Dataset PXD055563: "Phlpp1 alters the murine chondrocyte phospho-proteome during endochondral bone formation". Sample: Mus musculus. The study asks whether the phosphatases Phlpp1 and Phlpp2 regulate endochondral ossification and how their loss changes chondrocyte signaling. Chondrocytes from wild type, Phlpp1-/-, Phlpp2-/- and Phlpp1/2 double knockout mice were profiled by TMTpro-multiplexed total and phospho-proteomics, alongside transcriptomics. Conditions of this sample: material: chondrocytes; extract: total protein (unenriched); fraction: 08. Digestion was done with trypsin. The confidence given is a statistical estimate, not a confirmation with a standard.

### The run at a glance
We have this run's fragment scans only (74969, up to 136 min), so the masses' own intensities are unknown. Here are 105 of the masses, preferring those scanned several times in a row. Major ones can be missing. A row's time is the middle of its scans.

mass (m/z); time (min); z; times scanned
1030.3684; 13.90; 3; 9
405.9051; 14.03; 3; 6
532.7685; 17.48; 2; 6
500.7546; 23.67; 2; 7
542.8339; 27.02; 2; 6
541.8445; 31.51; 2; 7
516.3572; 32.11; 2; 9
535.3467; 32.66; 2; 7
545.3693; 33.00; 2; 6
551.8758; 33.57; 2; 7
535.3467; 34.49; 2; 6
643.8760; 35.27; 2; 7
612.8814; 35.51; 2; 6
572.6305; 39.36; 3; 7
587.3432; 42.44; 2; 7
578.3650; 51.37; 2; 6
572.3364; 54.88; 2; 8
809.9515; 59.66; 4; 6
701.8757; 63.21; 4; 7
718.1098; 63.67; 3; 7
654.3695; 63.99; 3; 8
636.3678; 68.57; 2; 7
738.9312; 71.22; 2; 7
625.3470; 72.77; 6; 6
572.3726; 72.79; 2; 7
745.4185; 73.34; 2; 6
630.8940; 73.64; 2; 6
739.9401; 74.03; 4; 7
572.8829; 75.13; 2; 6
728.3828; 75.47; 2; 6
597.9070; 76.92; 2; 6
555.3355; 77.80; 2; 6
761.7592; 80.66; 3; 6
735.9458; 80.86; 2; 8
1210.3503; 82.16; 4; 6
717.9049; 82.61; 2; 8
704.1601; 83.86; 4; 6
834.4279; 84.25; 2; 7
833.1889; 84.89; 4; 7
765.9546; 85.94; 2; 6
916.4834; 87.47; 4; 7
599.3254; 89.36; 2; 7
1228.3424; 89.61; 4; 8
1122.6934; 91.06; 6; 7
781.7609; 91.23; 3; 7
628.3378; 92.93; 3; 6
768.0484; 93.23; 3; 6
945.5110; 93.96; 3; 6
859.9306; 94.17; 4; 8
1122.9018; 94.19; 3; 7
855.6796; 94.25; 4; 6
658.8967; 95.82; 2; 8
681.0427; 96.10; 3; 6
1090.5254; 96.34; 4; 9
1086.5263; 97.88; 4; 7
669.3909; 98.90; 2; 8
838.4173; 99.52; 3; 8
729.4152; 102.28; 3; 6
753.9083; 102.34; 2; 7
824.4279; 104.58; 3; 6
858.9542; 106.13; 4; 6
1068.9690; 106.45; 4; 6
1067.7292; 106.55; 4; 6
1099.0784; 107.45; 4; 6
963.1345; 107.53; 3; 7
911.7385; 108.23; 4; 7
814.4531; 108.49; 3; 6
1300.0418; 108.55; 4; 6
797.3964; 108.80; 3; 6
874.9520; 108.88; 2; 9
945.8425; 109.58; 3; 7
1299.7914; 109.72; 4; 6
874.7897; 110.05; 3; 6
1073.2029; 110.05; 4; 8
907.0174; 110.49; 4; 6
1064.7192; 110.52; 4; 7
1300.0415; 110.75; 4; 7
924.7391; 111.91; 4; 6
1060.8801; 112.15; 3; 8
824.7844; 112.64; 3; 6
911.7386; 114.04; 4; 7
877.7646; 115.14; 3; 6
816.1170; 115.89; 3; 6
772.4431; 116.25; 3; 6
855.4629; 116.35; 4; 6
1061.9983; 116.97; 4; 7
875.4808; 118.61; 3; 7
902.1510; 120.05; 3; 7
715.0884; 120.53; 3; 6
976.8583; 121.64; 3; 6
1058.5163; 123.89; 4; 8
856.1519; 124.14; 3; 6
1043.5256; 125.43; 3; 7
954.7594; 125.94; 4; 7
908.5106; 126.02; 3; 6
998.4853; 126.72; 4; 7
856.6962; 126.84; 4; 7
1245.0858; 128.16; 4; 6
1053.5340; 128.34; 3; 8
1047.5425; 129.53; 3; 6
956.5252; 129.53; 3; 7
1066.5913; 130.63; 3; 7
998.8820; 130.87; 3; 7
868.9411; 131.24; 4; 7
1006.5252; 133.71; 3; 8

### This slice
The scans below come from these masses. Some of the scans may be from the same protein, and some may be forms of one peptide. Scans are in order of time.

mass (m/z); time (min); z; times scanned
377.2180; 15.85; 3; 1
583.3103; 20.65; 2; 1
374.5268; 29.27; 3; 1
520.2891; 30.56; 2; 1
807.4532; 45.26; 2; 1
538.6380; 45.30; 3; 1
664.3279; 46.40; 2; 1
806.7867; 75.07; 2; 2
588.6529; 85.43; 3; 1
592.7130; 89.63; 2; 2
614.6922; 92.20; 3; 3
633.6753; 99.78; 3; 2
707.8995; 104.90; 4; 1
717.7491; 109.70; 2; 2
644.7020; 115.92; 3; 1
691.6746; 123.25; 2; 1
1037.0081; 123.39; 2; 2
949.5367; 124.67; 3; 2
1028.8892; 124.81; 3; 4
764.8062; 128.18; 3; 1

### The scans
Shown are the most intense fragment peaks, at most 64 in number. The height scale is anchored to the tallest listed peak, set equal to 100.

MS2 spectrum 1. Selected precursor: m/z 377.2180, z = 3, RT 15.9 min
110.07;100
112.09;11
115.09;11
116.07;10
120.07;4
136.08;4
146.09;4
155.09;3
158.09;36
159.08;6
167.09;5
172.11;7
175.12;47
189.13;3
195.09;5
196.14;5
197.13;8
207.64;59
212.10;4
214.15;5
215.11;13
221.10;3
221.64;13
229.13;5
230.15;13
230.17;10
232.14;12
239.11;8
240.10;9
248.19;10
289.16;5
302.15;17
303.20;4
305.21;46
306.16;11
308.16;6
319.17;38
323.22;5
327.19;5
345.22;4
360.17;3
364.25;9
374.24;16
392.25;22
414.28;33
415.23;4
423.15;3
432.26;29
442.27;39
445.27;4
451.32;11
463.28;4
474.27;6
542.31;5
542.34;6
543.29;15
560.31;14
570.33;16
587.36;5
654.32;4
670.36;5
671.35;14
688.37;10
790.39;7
Peak identities:
175.12  y1
232.14  y2
319.17  y3
432.26  y4
560.31  y5
688.37  y6
442.27  b1
221.64  b1²⁺
570.33  b2
158.09  y1-NH3
215.11  y2-NH3
302.15  y3-NH3
415.23  y4-NH3
542.31  y5-H2O
543.29  y5-NH3
670.36  y6-H2O
671.35  y6-NH3
414.28  a1
542.34  a2
110.07  Imm-H
112.09  Imm-R-NH3
305.21  intact tag
Hits:
* (tmtpro)-HQQISGR - very strong
Protein: Intersectin-2 (Itsn2, Q9Z0R6)

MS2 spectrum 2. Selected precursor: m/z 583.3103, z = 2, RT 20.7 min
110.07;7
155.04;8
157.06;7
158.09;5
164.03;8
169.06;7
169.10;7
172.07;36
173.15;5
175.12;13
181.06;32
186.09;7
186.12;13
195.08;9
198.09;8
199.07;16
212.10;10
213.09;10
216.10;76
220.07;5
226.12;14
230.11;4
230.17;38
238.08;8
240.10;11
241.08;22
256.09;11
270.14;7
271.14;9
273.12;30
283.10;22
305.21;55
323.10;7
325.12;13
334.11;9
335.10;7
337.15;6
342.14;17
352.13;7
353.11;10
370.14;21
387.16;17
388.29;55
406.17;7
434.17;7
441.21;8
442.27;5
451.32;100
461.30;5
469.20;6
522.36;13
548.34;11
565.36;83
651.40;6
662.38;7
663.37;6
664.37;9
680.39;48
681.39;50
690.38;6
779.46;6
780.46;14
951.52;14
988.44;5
Peak identities:
451.32  y1
565.36  y2
680.39  y3
779.46  y4
216.10  b2
273.12  b3
387.16  b4
548.34  y2-NH3
662.38  y3-H2O
663.37  y3-NH3
198.09  b2-H2O
199.07  b2-NH3
256.09  b3-NH3
370.14  b4-NH3
469.20  b5-NH3
158.09  internal-QG-CO
172.07  internal-GN
186.09  internal-QG
271.14  internal-GNV
305.21  intact tag
Hits:
* SQGNVDNK(tmtpro) - very strong
Protein: Mortality factor 4-like protein 2 (Morf4l2, Q9R0Q4)

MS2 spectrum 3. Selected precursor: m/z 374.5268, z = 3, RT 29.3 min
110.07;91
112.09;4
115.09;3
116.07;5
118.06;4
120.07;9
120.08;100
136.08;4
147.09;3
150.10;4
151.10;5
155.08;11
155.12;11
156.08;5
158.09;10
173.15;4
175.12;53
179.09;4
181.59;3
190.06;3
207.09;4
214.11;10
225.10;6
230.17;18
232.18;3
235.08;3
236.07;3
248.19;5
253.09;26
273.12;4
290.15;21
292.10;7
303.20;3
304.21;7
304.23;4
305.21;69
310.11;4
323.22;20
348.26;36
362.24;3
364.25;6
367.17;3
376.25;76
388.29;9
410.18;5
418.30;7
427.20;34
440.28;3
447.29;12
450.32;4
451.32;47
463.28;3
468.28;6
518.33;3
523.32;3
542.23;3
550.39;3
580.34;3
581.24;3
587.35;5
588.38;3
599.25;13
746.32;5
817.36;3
Peak identities:
175.12  y1
290.15  y2
427.20  y3
214.11  y3²⁺
542.23  y4
599.25  y5
746.32  y6
376.25  b1
523.32  b2
580.34  b3
158.09  y1-NH3
273.12  y2-NH3
410.18  y3-NH3
581.24  y5-H2O
348.26  a1
225.10  internal-DH-CO
253.09  internal-DH
310.11  internal-GDH
110.07  Imm-H
112.09  Imm-R-NH3
120.08  Imm-F
305.21  intact tag
Hits:
* (tmtpro)-AFGDHDR - very strong
Protein: Peptidyl-glycine alpha-amidating monooxygenase (Pam, P97467)

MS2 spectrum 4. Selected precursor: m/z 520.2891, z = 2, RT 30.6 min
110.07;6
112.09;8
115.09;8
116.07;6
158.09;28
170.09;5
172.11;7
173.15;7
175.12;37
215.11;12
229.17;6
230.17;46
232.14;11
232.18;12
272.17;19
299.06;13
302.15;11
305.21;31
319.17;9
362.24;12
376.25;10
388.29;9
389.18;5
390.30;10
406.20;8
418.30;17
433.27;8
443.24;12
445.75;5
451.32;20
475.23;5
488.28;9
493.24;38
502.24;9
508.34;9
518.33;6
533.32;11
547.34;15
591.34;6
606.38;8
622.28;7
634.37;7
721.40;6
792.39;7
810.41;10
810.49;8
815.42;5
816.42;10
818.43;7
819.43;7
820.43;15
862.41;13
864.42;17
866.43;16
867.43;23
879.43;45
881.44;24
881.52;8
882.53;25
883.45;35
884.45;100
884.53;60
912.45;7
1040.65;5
Peak identities:
175.12  y1
232.14  y2
319.17  y3
406.20  y4
493.24  y5
622.28  y6
418.30  b1
547.34  b2
634.37  b3
721.40  b4
158.09  y1-NH3
215.11  y2-NH3
302.15  y3-NH3
389.18  y4-NH3
475.23  y5-H2O
390.30  a1
606.38  a3
112.09  Imm-R-NH3
305.21  intact tag
Hits:
* (tmtpro)-LESSSGR - very strong
Protein: Peptidyl-glycine alpha-amidating monooxygenase (Pam, P97467) (or a close relative)

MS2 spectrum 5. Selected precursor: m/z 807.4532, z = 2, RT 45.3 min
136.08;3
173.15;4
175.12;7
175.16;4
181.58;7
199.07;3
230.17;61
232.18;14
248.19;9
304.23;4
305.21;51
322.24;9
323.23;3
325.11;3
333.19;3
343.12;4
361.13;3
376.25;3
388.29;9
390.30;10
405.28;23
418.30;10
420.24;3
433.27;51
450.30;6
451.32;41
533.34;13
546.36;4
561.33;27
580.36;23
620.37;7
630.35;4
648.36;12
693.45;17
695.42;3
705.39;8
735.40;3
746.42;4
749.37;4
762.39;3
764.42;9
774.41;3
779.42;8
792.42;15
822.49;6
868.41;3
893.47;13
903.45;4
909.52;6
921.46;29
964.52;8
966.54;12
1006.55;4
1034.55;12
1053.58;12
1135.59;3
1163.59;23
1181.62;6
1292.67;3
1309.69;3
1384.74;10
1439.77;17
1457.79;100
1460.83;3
Peak identities:
451.32  y1
580.36  y2
693.45  y3
822.49  y4
909.52  y5
966.54  y6
1053.58  y7
433.27  b1
561.33  b2
648.36  b3
705.39  b4
792.42  b5
921.46  b6
1034.55  b7
1163.59  b8
630.35  b3-H2O
774.41  b5-H2O
903.45  b6-H2O
405.28  a1
533.34  a2
620.37  a3
764.42  a5
893.47  a6
1006.55  a7
1135.59  a8
361.13  internal-SGSE
305.21  intact tag
Hits:
* (tmtpro)-QQSGSELEK(tmtpro) - very strong
Protein: Epidermal growth factor receptor kinase substrate 8-like protein 2 (Eps8l2, Q99K30)

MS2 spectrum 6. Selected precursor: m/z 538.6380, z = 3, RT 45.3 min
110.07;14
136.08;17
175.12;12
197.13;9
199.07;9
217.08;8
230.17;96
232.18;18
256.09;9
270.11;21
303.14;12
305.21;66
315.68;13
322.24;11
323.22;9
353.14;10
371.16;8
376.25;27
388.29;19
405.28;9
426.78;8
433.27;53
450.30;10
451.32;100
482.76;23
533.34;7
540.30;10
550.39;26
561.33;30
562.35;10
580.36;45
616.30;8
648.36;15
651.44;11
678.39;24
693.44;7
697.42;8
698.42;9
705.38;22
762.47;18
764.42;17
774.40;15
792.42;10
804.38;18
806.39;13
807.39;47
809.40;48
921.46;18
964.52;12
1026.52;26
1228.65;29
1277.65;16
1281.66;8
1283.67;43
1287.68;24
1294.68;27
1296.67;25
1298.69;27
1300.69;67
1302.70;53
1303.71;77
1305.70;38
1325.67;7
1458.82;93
The same neutral mass as scan 5, at another charge and at about the same time. Shared peaks include that scan's b2, b3, b4, b5, b6, y1, y2 and y3.
Peak identities:
451.32  y1
580.36  y2
693.44  y3
433.27  b1
561.33  b2
648.36  b3
705.38  b4
792.42  b5
921.46  b6
562.35  y2-H2O
774.40  b5-H2O
405.28  a1
533.34  a2
764.42  a5
305.21  intact tag
Hits:
* (tmtpro)-QQSGSELEK(tmtpro) - very strong
Protein: Epidermal growth factor receptor kinase substrate 8-like protein 2 (Eps8l2, Q99K30)

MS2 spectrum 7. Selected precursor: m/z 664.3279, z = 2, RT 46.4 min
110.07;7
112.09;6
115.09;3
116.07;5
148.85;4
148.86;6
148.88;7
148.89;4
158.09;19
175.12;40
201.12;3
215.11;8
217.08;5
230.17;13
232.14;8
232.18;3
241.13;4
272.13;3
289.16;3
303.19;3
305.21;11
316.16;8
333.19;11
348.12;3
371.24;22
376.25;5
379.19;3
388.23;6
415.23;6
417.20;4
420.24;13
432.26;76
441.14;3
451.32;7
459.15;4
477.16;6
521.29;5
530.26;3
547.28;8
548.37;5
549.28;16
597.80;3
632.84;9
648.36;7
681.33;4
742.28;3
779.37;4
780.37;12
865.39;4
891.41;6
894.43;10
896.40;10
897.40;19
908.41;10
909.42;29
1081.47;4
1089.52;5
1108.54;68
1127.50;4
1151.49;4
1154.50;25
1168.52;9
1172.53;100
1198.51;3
Peak identities:
175.12  y1
232.14  y2
333.19  y3
432.26  y4
547.28  y5
779.37  y7
908.41  y8
420.24  b1
549.28  b2
896.40  b5
158.09  y1-NH3
215.11  y2-NH3
316.16  y3-NH3
415.23  y4-NH3
530.26  y5-NH3
521.29  a2
348.12  internal-MTD
417.20  internal-TDVT
477.16  internal-EMTD
112.09  Imm-R-NH3
305.21  intact tag
Hits:
* (tmtpro)-DEMTDVTGR - very strong
Protein: Protein argonaute-2 (Ago2, Q8CJG0)

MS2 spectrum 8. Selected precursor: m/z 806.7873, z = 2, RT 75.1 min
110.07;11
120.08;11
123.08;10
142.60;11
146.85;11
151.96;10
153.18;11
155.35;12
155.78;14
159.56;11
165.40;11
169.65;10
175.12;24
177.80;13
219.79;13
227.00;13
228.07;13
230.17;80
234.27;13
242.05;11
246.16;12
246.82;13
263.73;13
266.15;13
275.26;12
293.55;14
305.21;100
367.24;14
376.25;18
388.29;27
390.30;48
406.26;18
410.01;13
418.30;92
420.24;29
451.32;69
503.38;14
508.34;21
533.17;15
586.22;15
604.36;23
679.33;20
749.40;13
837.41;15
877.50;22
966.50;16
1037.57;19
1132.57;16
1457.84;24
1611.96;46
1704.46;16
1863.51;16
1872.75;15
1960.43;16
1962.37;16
Peak identities: no ion series assigned
Hits: unknown

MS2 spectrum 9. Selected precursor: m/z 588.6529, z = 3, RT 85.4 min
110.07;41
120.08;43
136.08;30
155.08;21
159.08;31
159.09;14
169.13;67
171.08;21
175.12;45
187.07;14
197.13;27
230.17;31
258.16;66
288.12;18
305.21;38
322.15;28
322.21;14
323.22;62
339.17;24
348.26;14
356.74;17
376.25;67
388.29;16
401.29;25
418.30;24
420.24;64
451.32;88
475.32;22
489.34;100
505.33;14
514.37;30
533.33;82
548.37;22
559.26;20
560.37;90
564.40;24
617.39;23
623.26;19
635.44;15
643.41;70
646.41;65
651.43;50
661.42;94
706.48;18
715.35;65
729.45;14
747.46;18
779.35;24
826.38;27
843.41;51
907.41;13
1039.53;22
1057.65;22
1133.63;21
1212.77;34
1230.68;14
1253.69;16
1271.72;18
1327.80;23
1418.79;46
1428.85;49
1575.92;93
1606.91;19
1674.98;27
Peak identities:
175.12  y1
322.15  y2
623.26  y4
779.35  y6
907.41  y7
376.25  b1
489.34  b2
560.37  b3
661.42  b4
258.16  y2-CH4SO
559.26  y4-CH4SO
715.35  y6-CH4SO
843.41  y7-CH4SO
1039.53  y9-CH4SO
643.41  b4-H2O
348.26  a1
159.09  Imm-W
305.21  intact tag
Hits:
* (tmtpro)-AIATPVQGVWDM(ox)R - very strong
Protein: Protein argonaute-2 (Ago2, Q8CJG0)

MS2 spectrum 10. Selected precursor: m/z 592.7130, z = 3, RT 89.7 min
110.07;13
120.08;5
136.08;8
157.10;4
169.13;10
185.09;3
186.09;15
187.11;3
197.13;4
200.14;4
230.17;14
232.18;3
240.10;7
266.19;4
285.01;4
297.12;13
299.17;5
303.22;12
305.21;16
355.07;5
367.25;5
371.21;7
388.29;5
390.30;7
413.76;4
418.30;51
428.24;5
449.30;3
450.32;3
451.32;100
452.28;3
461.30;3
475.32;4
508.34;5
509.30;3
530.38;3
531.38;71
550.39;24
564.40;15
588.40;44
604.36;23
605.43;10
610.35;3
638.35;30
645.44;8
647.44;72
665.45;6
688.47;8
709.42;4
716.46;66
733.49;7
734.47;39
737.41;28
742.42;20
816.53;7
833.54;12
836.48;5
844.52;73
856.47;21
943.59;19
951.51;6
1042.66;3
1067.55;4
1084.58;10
Peak identities:
451.32  y1
550.39  y2
647.44  y3
734.47  y4
833.54  y5
418.30  b1
531.38  b2
588.40  b3
716.46  b4
844.52  b5
943.59  b6
1042.66  b7
390.30  a1
688.47  a4
816.53  a5
157.10  internal-SP-CO
169.13  internal-PV-CO
185.09  internal-SP
186.09  internal-GQ
187.11  internal-VS
197.13  internal-PV
299.17  internal-LGQ
305.21  intact tag
Hits:
* (tmtpro)-LLGQQVVSPVK(tmtpro) - very strong
Protein: Malonyl-CoA-acyl carrier protein transacylase, mitochondrial (Mcat, Q8R3F5)

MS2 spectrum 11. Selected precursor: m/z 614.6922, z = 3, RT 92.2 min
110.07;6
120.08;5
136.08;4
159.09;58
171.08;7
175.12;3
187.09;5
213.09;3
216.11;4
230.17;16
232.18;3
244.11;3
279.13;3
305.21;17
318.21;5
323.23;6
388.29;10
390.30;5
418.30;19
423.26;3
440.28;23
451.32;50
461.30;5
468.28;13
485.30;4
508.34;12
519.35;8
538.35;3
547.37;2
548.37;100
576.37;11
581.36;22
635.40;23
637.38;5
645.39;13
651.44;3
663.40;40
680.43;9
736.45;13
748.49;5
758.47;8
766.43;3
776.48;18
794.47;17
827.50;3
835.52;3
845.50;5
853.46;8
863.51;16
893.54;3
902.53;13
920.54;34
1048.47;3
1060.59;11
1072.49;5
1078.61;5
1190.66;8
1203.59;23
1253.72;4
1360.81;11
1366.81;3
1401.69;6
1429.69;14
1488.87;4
Peak identities:
451.32  y1
548.37  y2
635.40  y3
318.21  y3²⁺
736.45  y4
418.30  b1
519.35  b2
576.37  b3
663.40  b4
776.48  b5
863.51  b6
920.54  b7
645.39  b4-H2O
758.47  b5-H2O
845.50  b6-H2O
902.53  b7-H2O
390.30  a1
748.49  a5
835.52  a6
216.11  internal-GW-CO
244.11  internal-GW
159.09  Imm-W
305.21  intact tag
Hits:
* (tmtpro)-LTGSLSGWTSPK(tmtpro) - very strong
Protein: Aconitate hydratase, mitochondrial (Aco2, Q99KI0)

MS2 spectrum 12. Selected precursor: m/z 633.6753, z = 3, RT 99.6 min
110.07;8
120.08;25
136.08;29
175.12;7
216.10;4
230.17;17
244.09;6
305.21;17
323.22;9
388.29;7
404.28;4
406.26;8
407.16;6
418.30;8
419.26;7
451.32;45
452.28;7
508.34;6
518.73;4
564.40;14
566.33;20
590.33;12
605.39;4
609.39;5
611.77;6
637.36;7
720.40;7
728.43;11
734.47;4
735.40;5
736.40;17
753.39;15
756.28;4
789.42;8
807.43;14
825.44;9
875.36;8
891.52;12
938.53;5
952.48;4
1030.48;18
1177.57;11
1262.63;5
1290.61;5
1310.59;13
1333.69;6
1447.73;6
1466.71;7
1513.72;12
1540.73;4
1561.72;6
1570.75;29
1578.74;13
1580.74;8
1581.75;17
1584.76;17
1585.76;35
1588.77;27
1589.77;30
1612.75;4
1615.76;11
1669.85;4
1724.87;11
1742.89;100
Peak identities:
451.32  y1
508.34  y2
609.39  y3
1333.69  y9
1447.73  y10
452.28  b1
566.33  b2
1030.48  b6
120.08  Imm-F
305.21  intact tag
Hits:
* (tmtpro)-FNPETDFLTGK(tmtpro) with a sodium ion in place of a proton (+21.982 Da); the site is not settled - strong
Protein: Aconitate hydratase, mitochondrial (Aco2, Q99KI0)

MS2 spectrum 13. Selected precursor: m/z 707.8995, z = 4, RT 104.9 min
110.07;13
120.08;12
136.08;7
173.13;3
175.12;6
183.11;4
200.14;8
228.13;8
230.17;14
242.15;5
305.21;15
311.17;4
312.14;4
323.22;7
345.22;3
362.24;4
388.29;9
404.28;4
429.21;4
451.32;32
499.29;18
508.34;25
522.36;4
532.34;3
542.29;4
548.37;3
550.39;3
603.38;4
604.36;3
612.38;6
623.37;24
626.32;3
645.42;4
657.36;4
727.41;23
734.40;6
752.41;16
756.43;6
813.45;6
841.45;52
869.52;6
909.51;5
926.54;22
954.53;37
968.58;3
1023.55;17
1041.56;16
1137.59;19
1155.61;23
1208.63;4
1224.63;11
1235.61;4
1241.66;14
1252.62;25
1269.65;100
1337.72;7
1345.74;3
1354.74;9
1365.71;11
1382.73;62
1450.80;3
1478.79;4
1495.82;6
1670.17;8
Peak identities:
451.32  y1
508.34  y2
623.37  y3
752.41  y4
362.24  b1
499.29  b2
612.38  b3
727.41  b4
841.45  b5
954.53  b6
1041.56  b7
1155.61  b8
1269.65  b9
1382.73  b10
1495.82  b11
734.40  y4-H2O
1023.55  b7-H2O
1137.59  b8-H2O
1252.62  b9-NH3
626.32  b9-H2O²⁺
1365.71  b10-NH3
1478.79  b11-NH3
813.45  a5
926.54  a6
1241.66  a9
1354.74  a10
200.14  internal-NI-CO
228.13  internal-NI
242.15  internal-IGA
429.21  internal-NISN
110.07  Imm-H
305.21  intact tag
Hits:
* (tmtpro)-GHLDNISNNLLIGAINIEN(deam)GK(tmtpro) - very strong
Protein: Aconitate hydratase, mitochondrial (Aco2, Q99KI0)

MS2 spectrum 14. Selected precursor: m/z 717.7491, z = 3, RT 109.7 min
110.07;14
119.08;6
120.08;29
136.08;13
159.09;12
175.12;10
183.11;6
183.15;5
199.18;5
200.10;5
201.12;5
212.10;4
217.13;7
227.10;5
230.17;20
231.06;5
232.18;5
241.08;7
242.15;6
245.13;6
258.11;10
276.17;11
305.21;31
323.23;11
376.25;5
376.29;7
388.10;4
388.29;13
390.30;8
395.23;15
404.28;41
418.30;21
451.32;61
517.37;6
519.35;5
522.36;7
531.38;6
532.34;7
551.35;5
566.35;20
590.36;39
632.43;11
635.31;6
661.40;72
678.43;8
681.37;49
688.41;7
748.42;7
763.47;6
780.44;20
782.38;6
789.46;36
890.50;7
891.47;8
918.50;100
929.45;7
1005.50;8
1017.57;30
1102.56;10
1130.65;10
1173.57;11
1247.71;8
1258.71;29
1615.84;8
Peak identities:
451.32  y1
566.35  y2
681.37  y3
780.44  y4
404.28  b1
590.36  b2
661.40  b3
789.46  b4
918.50  b5
1017.57  b6
1130.65  b7
891.47  y5-NH3
376.29  a1
890.50  a5
200.10  internal-AQ
231.06  internal-N(deam)D
242.15  internal-LQ
258.11  internal-QE
159.09  Imm-W
305.21  intact tag
Hits:
* (tmtpro)-VWAQEVLLQVN(deam)DK(tmtpro) - very strong
Protein: Epidermal growth factor receptor kinase substrate 8-like protein 2 (Eps8l2, Q99K30)

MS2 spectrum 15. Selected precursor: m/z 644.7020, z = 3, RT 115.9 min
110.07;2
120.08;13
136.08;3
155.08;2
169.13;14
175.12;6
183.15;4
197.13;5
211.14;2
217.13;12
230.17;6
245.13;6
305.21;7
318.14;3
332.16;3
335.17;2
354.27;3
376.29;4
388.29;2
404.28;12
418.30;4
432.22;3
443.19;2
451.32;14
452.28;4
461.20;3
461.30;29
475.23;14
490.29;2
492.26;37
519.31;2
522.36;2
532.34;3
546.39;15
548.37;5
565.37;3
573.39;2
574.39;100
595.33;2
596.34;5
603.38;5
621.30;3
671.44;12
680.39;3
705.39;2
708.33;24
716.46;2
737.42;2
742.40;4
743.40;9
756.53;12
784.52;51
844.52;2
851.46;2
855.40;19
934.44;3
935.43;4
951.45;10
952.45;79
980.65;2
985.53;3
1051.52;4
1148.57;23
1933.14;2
Peak identities:
175.12  y1
492.26  y4
621.30  y5
708.33  y6
855.40  y7
952.45  y8
1051.52  y9
1148.57  y10
404.28  b1
461.30  b2
574.39  b3
671.44  b4
784.52  b5
980.65  b7
475.23  y4-NH3
934.44  y8-H2O
935.43  y8-NH3
376.29  a1
546.39  a3
756.53  a5
155.08  internal-PG
169.13  internal-PV-CO
183.15  internal-LP-CO
197.13  internal-PV
211.14  internal-LP
217.13  internal-PF-CO
245.13  internal-PF
318.14  internal-PGY
332.16  internal-PFS
461.20  internal-PFSE
120.08  Imm-F
136.08  Imm-Y
305.21  intact tag
Hits:
* (tmtpro)-VGLPLPVPFSEPGYR - very strong
Protein: Epidermal growth factor receptor kinase substrate 8-like protein 2 (Eps8l2, Q99K30)

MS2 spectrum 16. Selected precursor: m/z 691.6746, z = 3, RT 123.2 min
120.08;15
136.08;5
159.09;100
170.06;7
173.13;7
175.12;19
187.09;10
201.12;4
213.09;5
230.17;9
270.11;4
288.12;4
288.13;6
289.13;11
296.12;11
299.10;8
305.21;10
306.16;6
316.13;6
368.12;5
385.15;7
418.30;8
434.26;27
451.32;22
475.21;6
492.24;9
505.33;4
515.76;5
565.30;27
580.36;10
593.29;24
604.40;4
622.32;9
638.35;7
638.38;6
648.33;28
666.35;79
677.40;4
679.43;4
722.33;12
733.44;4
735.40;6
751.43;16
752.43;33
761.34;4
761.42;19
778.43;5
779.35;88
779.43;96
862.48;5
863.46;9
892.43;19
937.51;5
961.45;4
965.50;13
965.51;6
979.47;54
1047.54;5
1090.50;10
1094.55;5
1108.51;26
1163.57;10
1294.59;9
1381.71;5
Peak identities:
175.12  y1
306.16  y2
492.24  y3
593.29  y4
722.33  y5
779.35  y6
892.43  y7
979.47  y8
1108.51  y9
1294.59  y10
434.26  b1
565.30  b2
666.35  b3
779.43  b4
965.51  b5
1094.55  b6
289.13  y2-NH3
475.21  y3-NH3
761.34  y6-H2O
961.45  y8-H2O
1090.50  y9-H2O
648.33  b3-H2O
761.42  b4-H2O
1163.57  b7-H2O
638.35  a3
751.43  a4
937.51  a5
173.13  internal-SL-CO
201.12  internal-SL
270.11  internal-GET-H2O
288.12  internal-GET
288.13  internal-TW
316.13  internal-WE
159.09  Imm-W
305.21  intact tag
Hits:
* (tmtpro)-EMTLWESLGETWMR - very strong
Protein: Epidermal growth factor receptor kinase substrate 8-like protein 2 (Eps8l2, Q99K30)

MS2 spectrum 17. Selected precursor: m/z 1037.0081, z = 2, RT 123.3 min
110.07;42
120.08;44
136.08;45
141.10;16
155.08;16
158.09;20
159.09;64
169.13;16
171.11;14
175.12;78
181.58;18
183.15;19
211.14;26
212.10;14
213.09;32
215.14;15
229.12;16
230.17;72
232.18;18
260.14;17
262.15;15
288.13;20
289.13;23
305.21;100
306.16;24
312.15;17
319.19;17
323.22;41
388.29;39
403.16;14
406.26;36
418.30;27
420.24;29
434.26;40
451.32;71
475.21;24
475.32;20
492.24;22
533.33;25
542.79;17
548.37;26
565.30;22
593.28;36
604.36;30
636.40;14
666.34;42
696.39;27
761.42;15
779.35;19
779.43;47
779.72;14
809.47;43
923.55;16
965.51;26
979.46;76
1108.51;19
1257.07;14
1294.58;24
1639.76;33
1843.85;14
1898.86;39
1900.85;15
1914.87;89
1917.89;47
Same neutral mass as scan 16, in a different charge state and at about the same time. The peaks in common include that scan's y1, y2, y3, y4, y6, y8, y9 and y10.
Peak identities:
175.12  y1
306.16  y2
492.24  y3
593.28  y4
779.35  y6
979.46  y8
1108.51  y9
1294.58  y10
1639.76  y13
434.26  b1
565.30  b2
666.34  b3
779.43  b4
965.51  b5
158.09  y1-NH3
289.13  y2-NH3
475.21  y3-NH3
761.42  b4-H2O
406.26  a1
403.16  internal-WES
159.09  Imm-W
305.21  intact tag
Hits:
* (tmtpro)-EMTLWESLGETWMR - very strong
Protein: Epidermal growth factor receptor kinase substrate 8-like protein 2 (Eps8l2, Q99K30)

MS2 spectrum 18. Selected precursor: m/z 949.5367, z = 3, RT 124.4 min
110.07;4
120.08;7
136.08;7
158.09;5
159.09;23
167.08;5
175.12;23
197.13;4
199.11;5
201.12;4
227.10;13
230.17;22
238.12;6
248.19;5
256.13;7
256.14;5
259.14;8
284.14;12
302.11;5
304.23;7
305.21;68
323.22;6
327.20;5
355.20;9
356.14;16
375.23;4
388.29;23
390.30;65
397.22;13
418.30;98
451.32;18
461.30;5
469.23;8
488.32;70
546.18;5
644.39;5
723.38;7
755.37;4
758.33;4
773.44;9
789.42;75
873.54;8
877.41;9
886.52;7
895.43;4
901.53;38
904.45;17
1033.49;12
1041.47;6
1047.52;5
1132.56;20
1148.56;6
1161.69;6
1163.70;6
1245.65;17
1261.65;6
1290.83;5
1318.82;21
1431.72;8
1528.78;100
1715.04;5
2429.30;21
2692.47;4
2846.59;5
Peak identities:
175.12  y1
375.23  y3
488.32  y4
789.42  y6
904.45  y7
1033.49  y8
1132.56  y9
1245.65  y10
1431.72  y11
1528.78  y12
2429.30  y17
418.30  b1
644.39  b3
773.44  b4
886.52  b5
1318.82  b6
1715.04  b9
158.09  y1-NH3
259.14  y2-NH3
390.30  a1
1290.83  a6
2846.59  prec
199.11  internal-PE-CO
201.12  internal-VT
227.10  internal-PE
256.14  internal-PW-CO
284.14  internal-PW
302.11  internal-DW
356.14  internal-PEE
397.22  internal-PWL
469.23  internal-PEEL
546.18  internal-EDWD
901.53  internal-PEELK(tmtpro)
159.09  Imm-W
305.21  intact tag
Hits:
* (tmtpro)-IPEELK(tmtpro)PWLVEDWDLVTR - very strong
Protein: Mortality factor 4-like protein 2 (Morf4l2, Q9R0Q4)

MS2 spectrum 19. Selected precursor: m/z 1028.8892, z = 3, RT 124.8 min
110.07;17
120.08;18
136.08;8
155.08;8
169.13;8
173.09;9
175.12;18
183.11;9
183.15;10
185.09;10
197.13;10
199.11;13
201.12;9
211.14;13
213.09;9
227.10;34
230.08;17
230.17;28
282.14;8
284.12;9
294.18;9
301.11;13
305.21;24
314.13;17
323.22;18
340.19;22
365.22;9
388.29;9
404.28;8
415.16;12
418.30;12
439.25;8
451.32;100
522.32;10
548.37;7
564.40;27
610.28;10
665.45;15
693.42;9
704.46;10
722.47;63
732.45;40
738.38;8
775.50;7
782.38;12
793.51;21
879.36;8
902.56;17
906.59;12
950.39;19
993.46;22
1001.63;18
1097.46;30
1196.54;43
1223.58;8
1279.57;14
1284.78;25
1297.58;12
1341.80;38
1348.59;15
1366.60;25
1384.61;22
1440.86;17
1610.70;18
Peak identities:
451.32  y1
564.40  y2
665.45  y3
722.47  y4
793.51  y5
906.59  y6
230.08  b2
301.11  b3
415.16  b4
879.36  b8
950.39  b9
1097.46  b10
1196.54  b11
1297.58  b12
1384.61  b13
1610.70  b15
704.46  y4-H2O
775.50  y5-H2O
1279.57  b12-H2O
1366.60  b13-H2O
155.08  internal-TA-H2O
173.09  internal-TA
183.11  internal-VT-H2O
185.09  internal-SP
199.11  internal-PE-CO
201.12  internal-VT
227.10  internal-PE
314.13  internal-SPE
340.19  internal-PEI
439.25  internal-PEIV
110.07  Imm-H
120.08  Imm-F
305.21  intact tag
Hits:
* NDANPETHAFVTSPEIVTALAIAGTLK(tmtpro) - very strong
Protein: Aconitate hydratase, mitochondrial (Aco2, Q99KI0)

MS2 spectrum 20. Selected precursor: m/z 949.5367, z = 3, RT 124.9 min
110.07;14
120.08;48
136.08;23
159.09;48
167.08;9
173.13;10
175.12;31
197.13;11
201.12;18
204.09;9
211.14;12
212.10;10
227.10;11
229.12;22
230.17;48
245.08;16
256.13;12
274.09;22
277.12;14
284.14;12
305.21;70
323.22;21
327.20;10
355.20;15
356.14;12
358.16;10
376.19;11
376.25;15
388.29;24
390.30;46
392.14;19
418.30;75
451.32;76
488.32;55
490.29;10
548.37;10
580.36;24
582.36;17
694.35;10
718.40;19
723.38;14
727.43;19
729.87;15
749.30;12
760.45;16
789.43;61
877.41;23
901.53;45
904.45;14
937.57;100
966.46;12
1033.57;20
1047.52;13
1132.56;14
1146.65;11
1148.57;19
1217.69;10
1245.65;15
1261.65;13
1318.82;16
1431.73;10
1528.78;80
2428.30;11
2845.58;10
Same precursor as scan 18. The peaks in common include scan 18's y1, y4, y6, y7, y9, y10, y11 and y12.
Peak identities:
175.12  y1
488.32  y4
789.43  y6
904.45  y7
1132.56  y9
1245.65  y10
1431.73  y11
1528.78  y12
418.30  b1
1318.82  b6
390.30  a1
356.14  internal-PEE
901.53  internal-PEELK(tmtpro)
159.09  Imm-W
305.21  intact tag
Hits:
* (tmtpro)-IPEELK(tmtpro)PWLVEDWDLVTR - very strong
Protein: Mortality factor 4-like protein 2 (Morf4l2, Q9R0Q4)

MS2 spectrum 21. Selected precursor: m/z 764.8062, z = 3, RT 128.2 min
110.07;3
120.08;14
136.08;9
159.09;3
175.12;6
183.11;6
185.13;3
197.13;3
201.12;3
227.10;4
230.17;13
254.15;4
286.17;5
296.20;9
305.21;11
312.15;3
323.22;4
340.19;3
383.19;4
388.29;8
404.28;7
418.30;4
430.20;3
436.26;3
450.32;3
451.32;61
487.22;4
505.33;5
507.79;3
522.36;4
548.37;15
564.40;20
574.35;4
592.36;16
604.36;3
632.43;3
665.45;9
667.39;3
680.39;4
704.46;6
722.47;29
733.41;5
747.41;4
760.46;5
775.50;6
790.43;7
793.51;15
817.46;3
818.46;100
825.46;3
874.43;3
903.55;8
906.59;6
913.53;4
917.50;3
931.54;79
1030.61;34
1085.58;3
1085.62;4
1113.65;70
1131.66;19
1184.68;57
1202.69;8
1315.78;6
Against scan 19, the neutral mass is about 792.25 Da lighter. The peaks in common include scan 19's y1, y2, y3, y4, y5 and y6. Moved by the same mass: that scan's b11 to 404.28 (b1 here), b12 to 505.33 (b2 here), b13 to 592.36 (b3 here), b15 to 818.46 (b5 here).
Peak identities:
451.32  y1
564.40  y2
665.45  y3
722.47  y4
793.51  y5
906.59  y6
404.28  b1
505.33  b2
592.36  b3
818.46  b5
931.54  b6
1030.61  b7
1131.66  b8
1202.69  b9
1315.78  b10
704.46  y4-H2O
775.50  y5-H2O
574.35  b3-H2O
913.53  b6-H2O
1113.65  b8-H2O
1184.68  b9-H2O
903.55  a6
183.11  internal-VT-H2O
185.13  internal-AL
201.12  internal-VT
227.10  internal-PE
286.17  internal-TAL
340.19  internal-PEI
305.21  intact tag
Hits:
* (tmtpro)-VTSPEIVTALAIAGTLK(tmtpro) - very strong
Protein: Aconitate hydratase, mitochondrial (Aco2, Q99KI0)

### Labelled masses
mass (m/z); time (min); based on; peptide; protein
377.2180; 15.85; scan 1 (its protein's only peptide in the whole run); (tmtpro)-HQQISGR; Itsn2 (rests on one peptide)
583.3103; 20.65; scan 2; SQGNVDNK(tmtpro); Morf4l2
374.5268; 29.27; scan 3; (tmtpro)-AFGDHDR; Pam
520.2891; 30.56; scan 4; (tmtpro)-LESSSGR; Pam (or a close relative)
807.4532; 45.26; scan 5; (tmtpro)-QQSGSELEK(tmtpro); Eps8l2
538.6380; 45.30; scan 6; (tmtpro)-QQSGSELEK(tmtpro); Eps8l2
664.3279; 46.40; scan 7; (tmtpro)-DEMTDVTGR; Ago2
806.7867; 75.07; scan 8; unassigned; -
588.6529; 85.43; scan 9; (tmtpro)-AIATPVQGVWDM(ox)R; Ago2
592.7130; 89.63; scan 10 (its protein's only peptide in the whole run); (tmtpro)-LLGQQVVSPVK(tmtpro); Mcat (rests on one peptide)
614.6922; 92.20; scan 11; (tmtpro)-LTGSLSGWTSPK(tmtpro); Aco2
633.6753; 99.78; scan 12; (tmtpro)-FNPETDFLTGK(tmtpro) plus a sodium ion in place of a proton (+21.982 Da), site not determined; Aco2
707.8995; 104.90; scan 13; (tmtpro)-GHLDNISNNLLIGAINIEN(deam)GK(tmtpro); Aco2
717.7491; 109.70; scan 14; (tmtpro)-VWAQEVLLQVN(deam)DK(tmtpro); Eps8l2
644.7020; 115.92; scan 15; (tmtpro)-VGLPLPVPFSEPGYR; Eps8l2
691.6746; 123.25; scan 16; (tmtpro)-EMTLWESLGETWMR; Eps8l2
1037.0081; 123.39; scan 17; (tmtpro)-EMTLWESLGETWMR; Eps8l2
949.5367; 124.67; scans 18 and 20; (tmtpro)-IPEELK(tmtpro)PWLVEDWDLVTR; Morf4l2
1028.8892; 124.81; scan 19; NDANPETHAFVTSPEIVTALAIAGTLK(tmtpro); Aco2
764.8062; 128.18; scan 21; (tmtpro)-VTSPEIVTALAIAGTLK(tmtpro); Aco2

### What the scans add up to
- Scans 2, 18 and 20: 2 peptides of Mortality factor 4-like protein 2 (Morf4l2, Q9R0Q4). These scans cover residues 125-142 and 168-175 of its 288 residues.
- Scans 3 and 4: 2 peptides of Peptidyl-glycine alpha-amidating monooxygenase (Pam, P97467). These scans cover residues 900-906 and 908-914 of its 979 residues. 1 of the peptides could also come from a close relative.
- Scans 5, 6, 14, 15, 16 and 17: 4 peptides of Epidermal growth factor receptor kinase substrate 8-like protein 2 (Eps8l2, Q99K30). These scans cover residues 87-99, 224-238, 391-404 and 694-702 of its 729 residues.
- Scans 7 and 9: 2 peptides of Protein argonaute-2 (Ago2, Q8CJG0). These scans cover residues 404-412 and 427-439 of its 860 residues.
- Scans 11, 12, 13, 19 and 21: 5 peptides of Aconitate hydratase, mitochondrial (Aco2, Q99KI0). These scans cover residues 234-245, 480-517 and 608-628 of its 780 residues.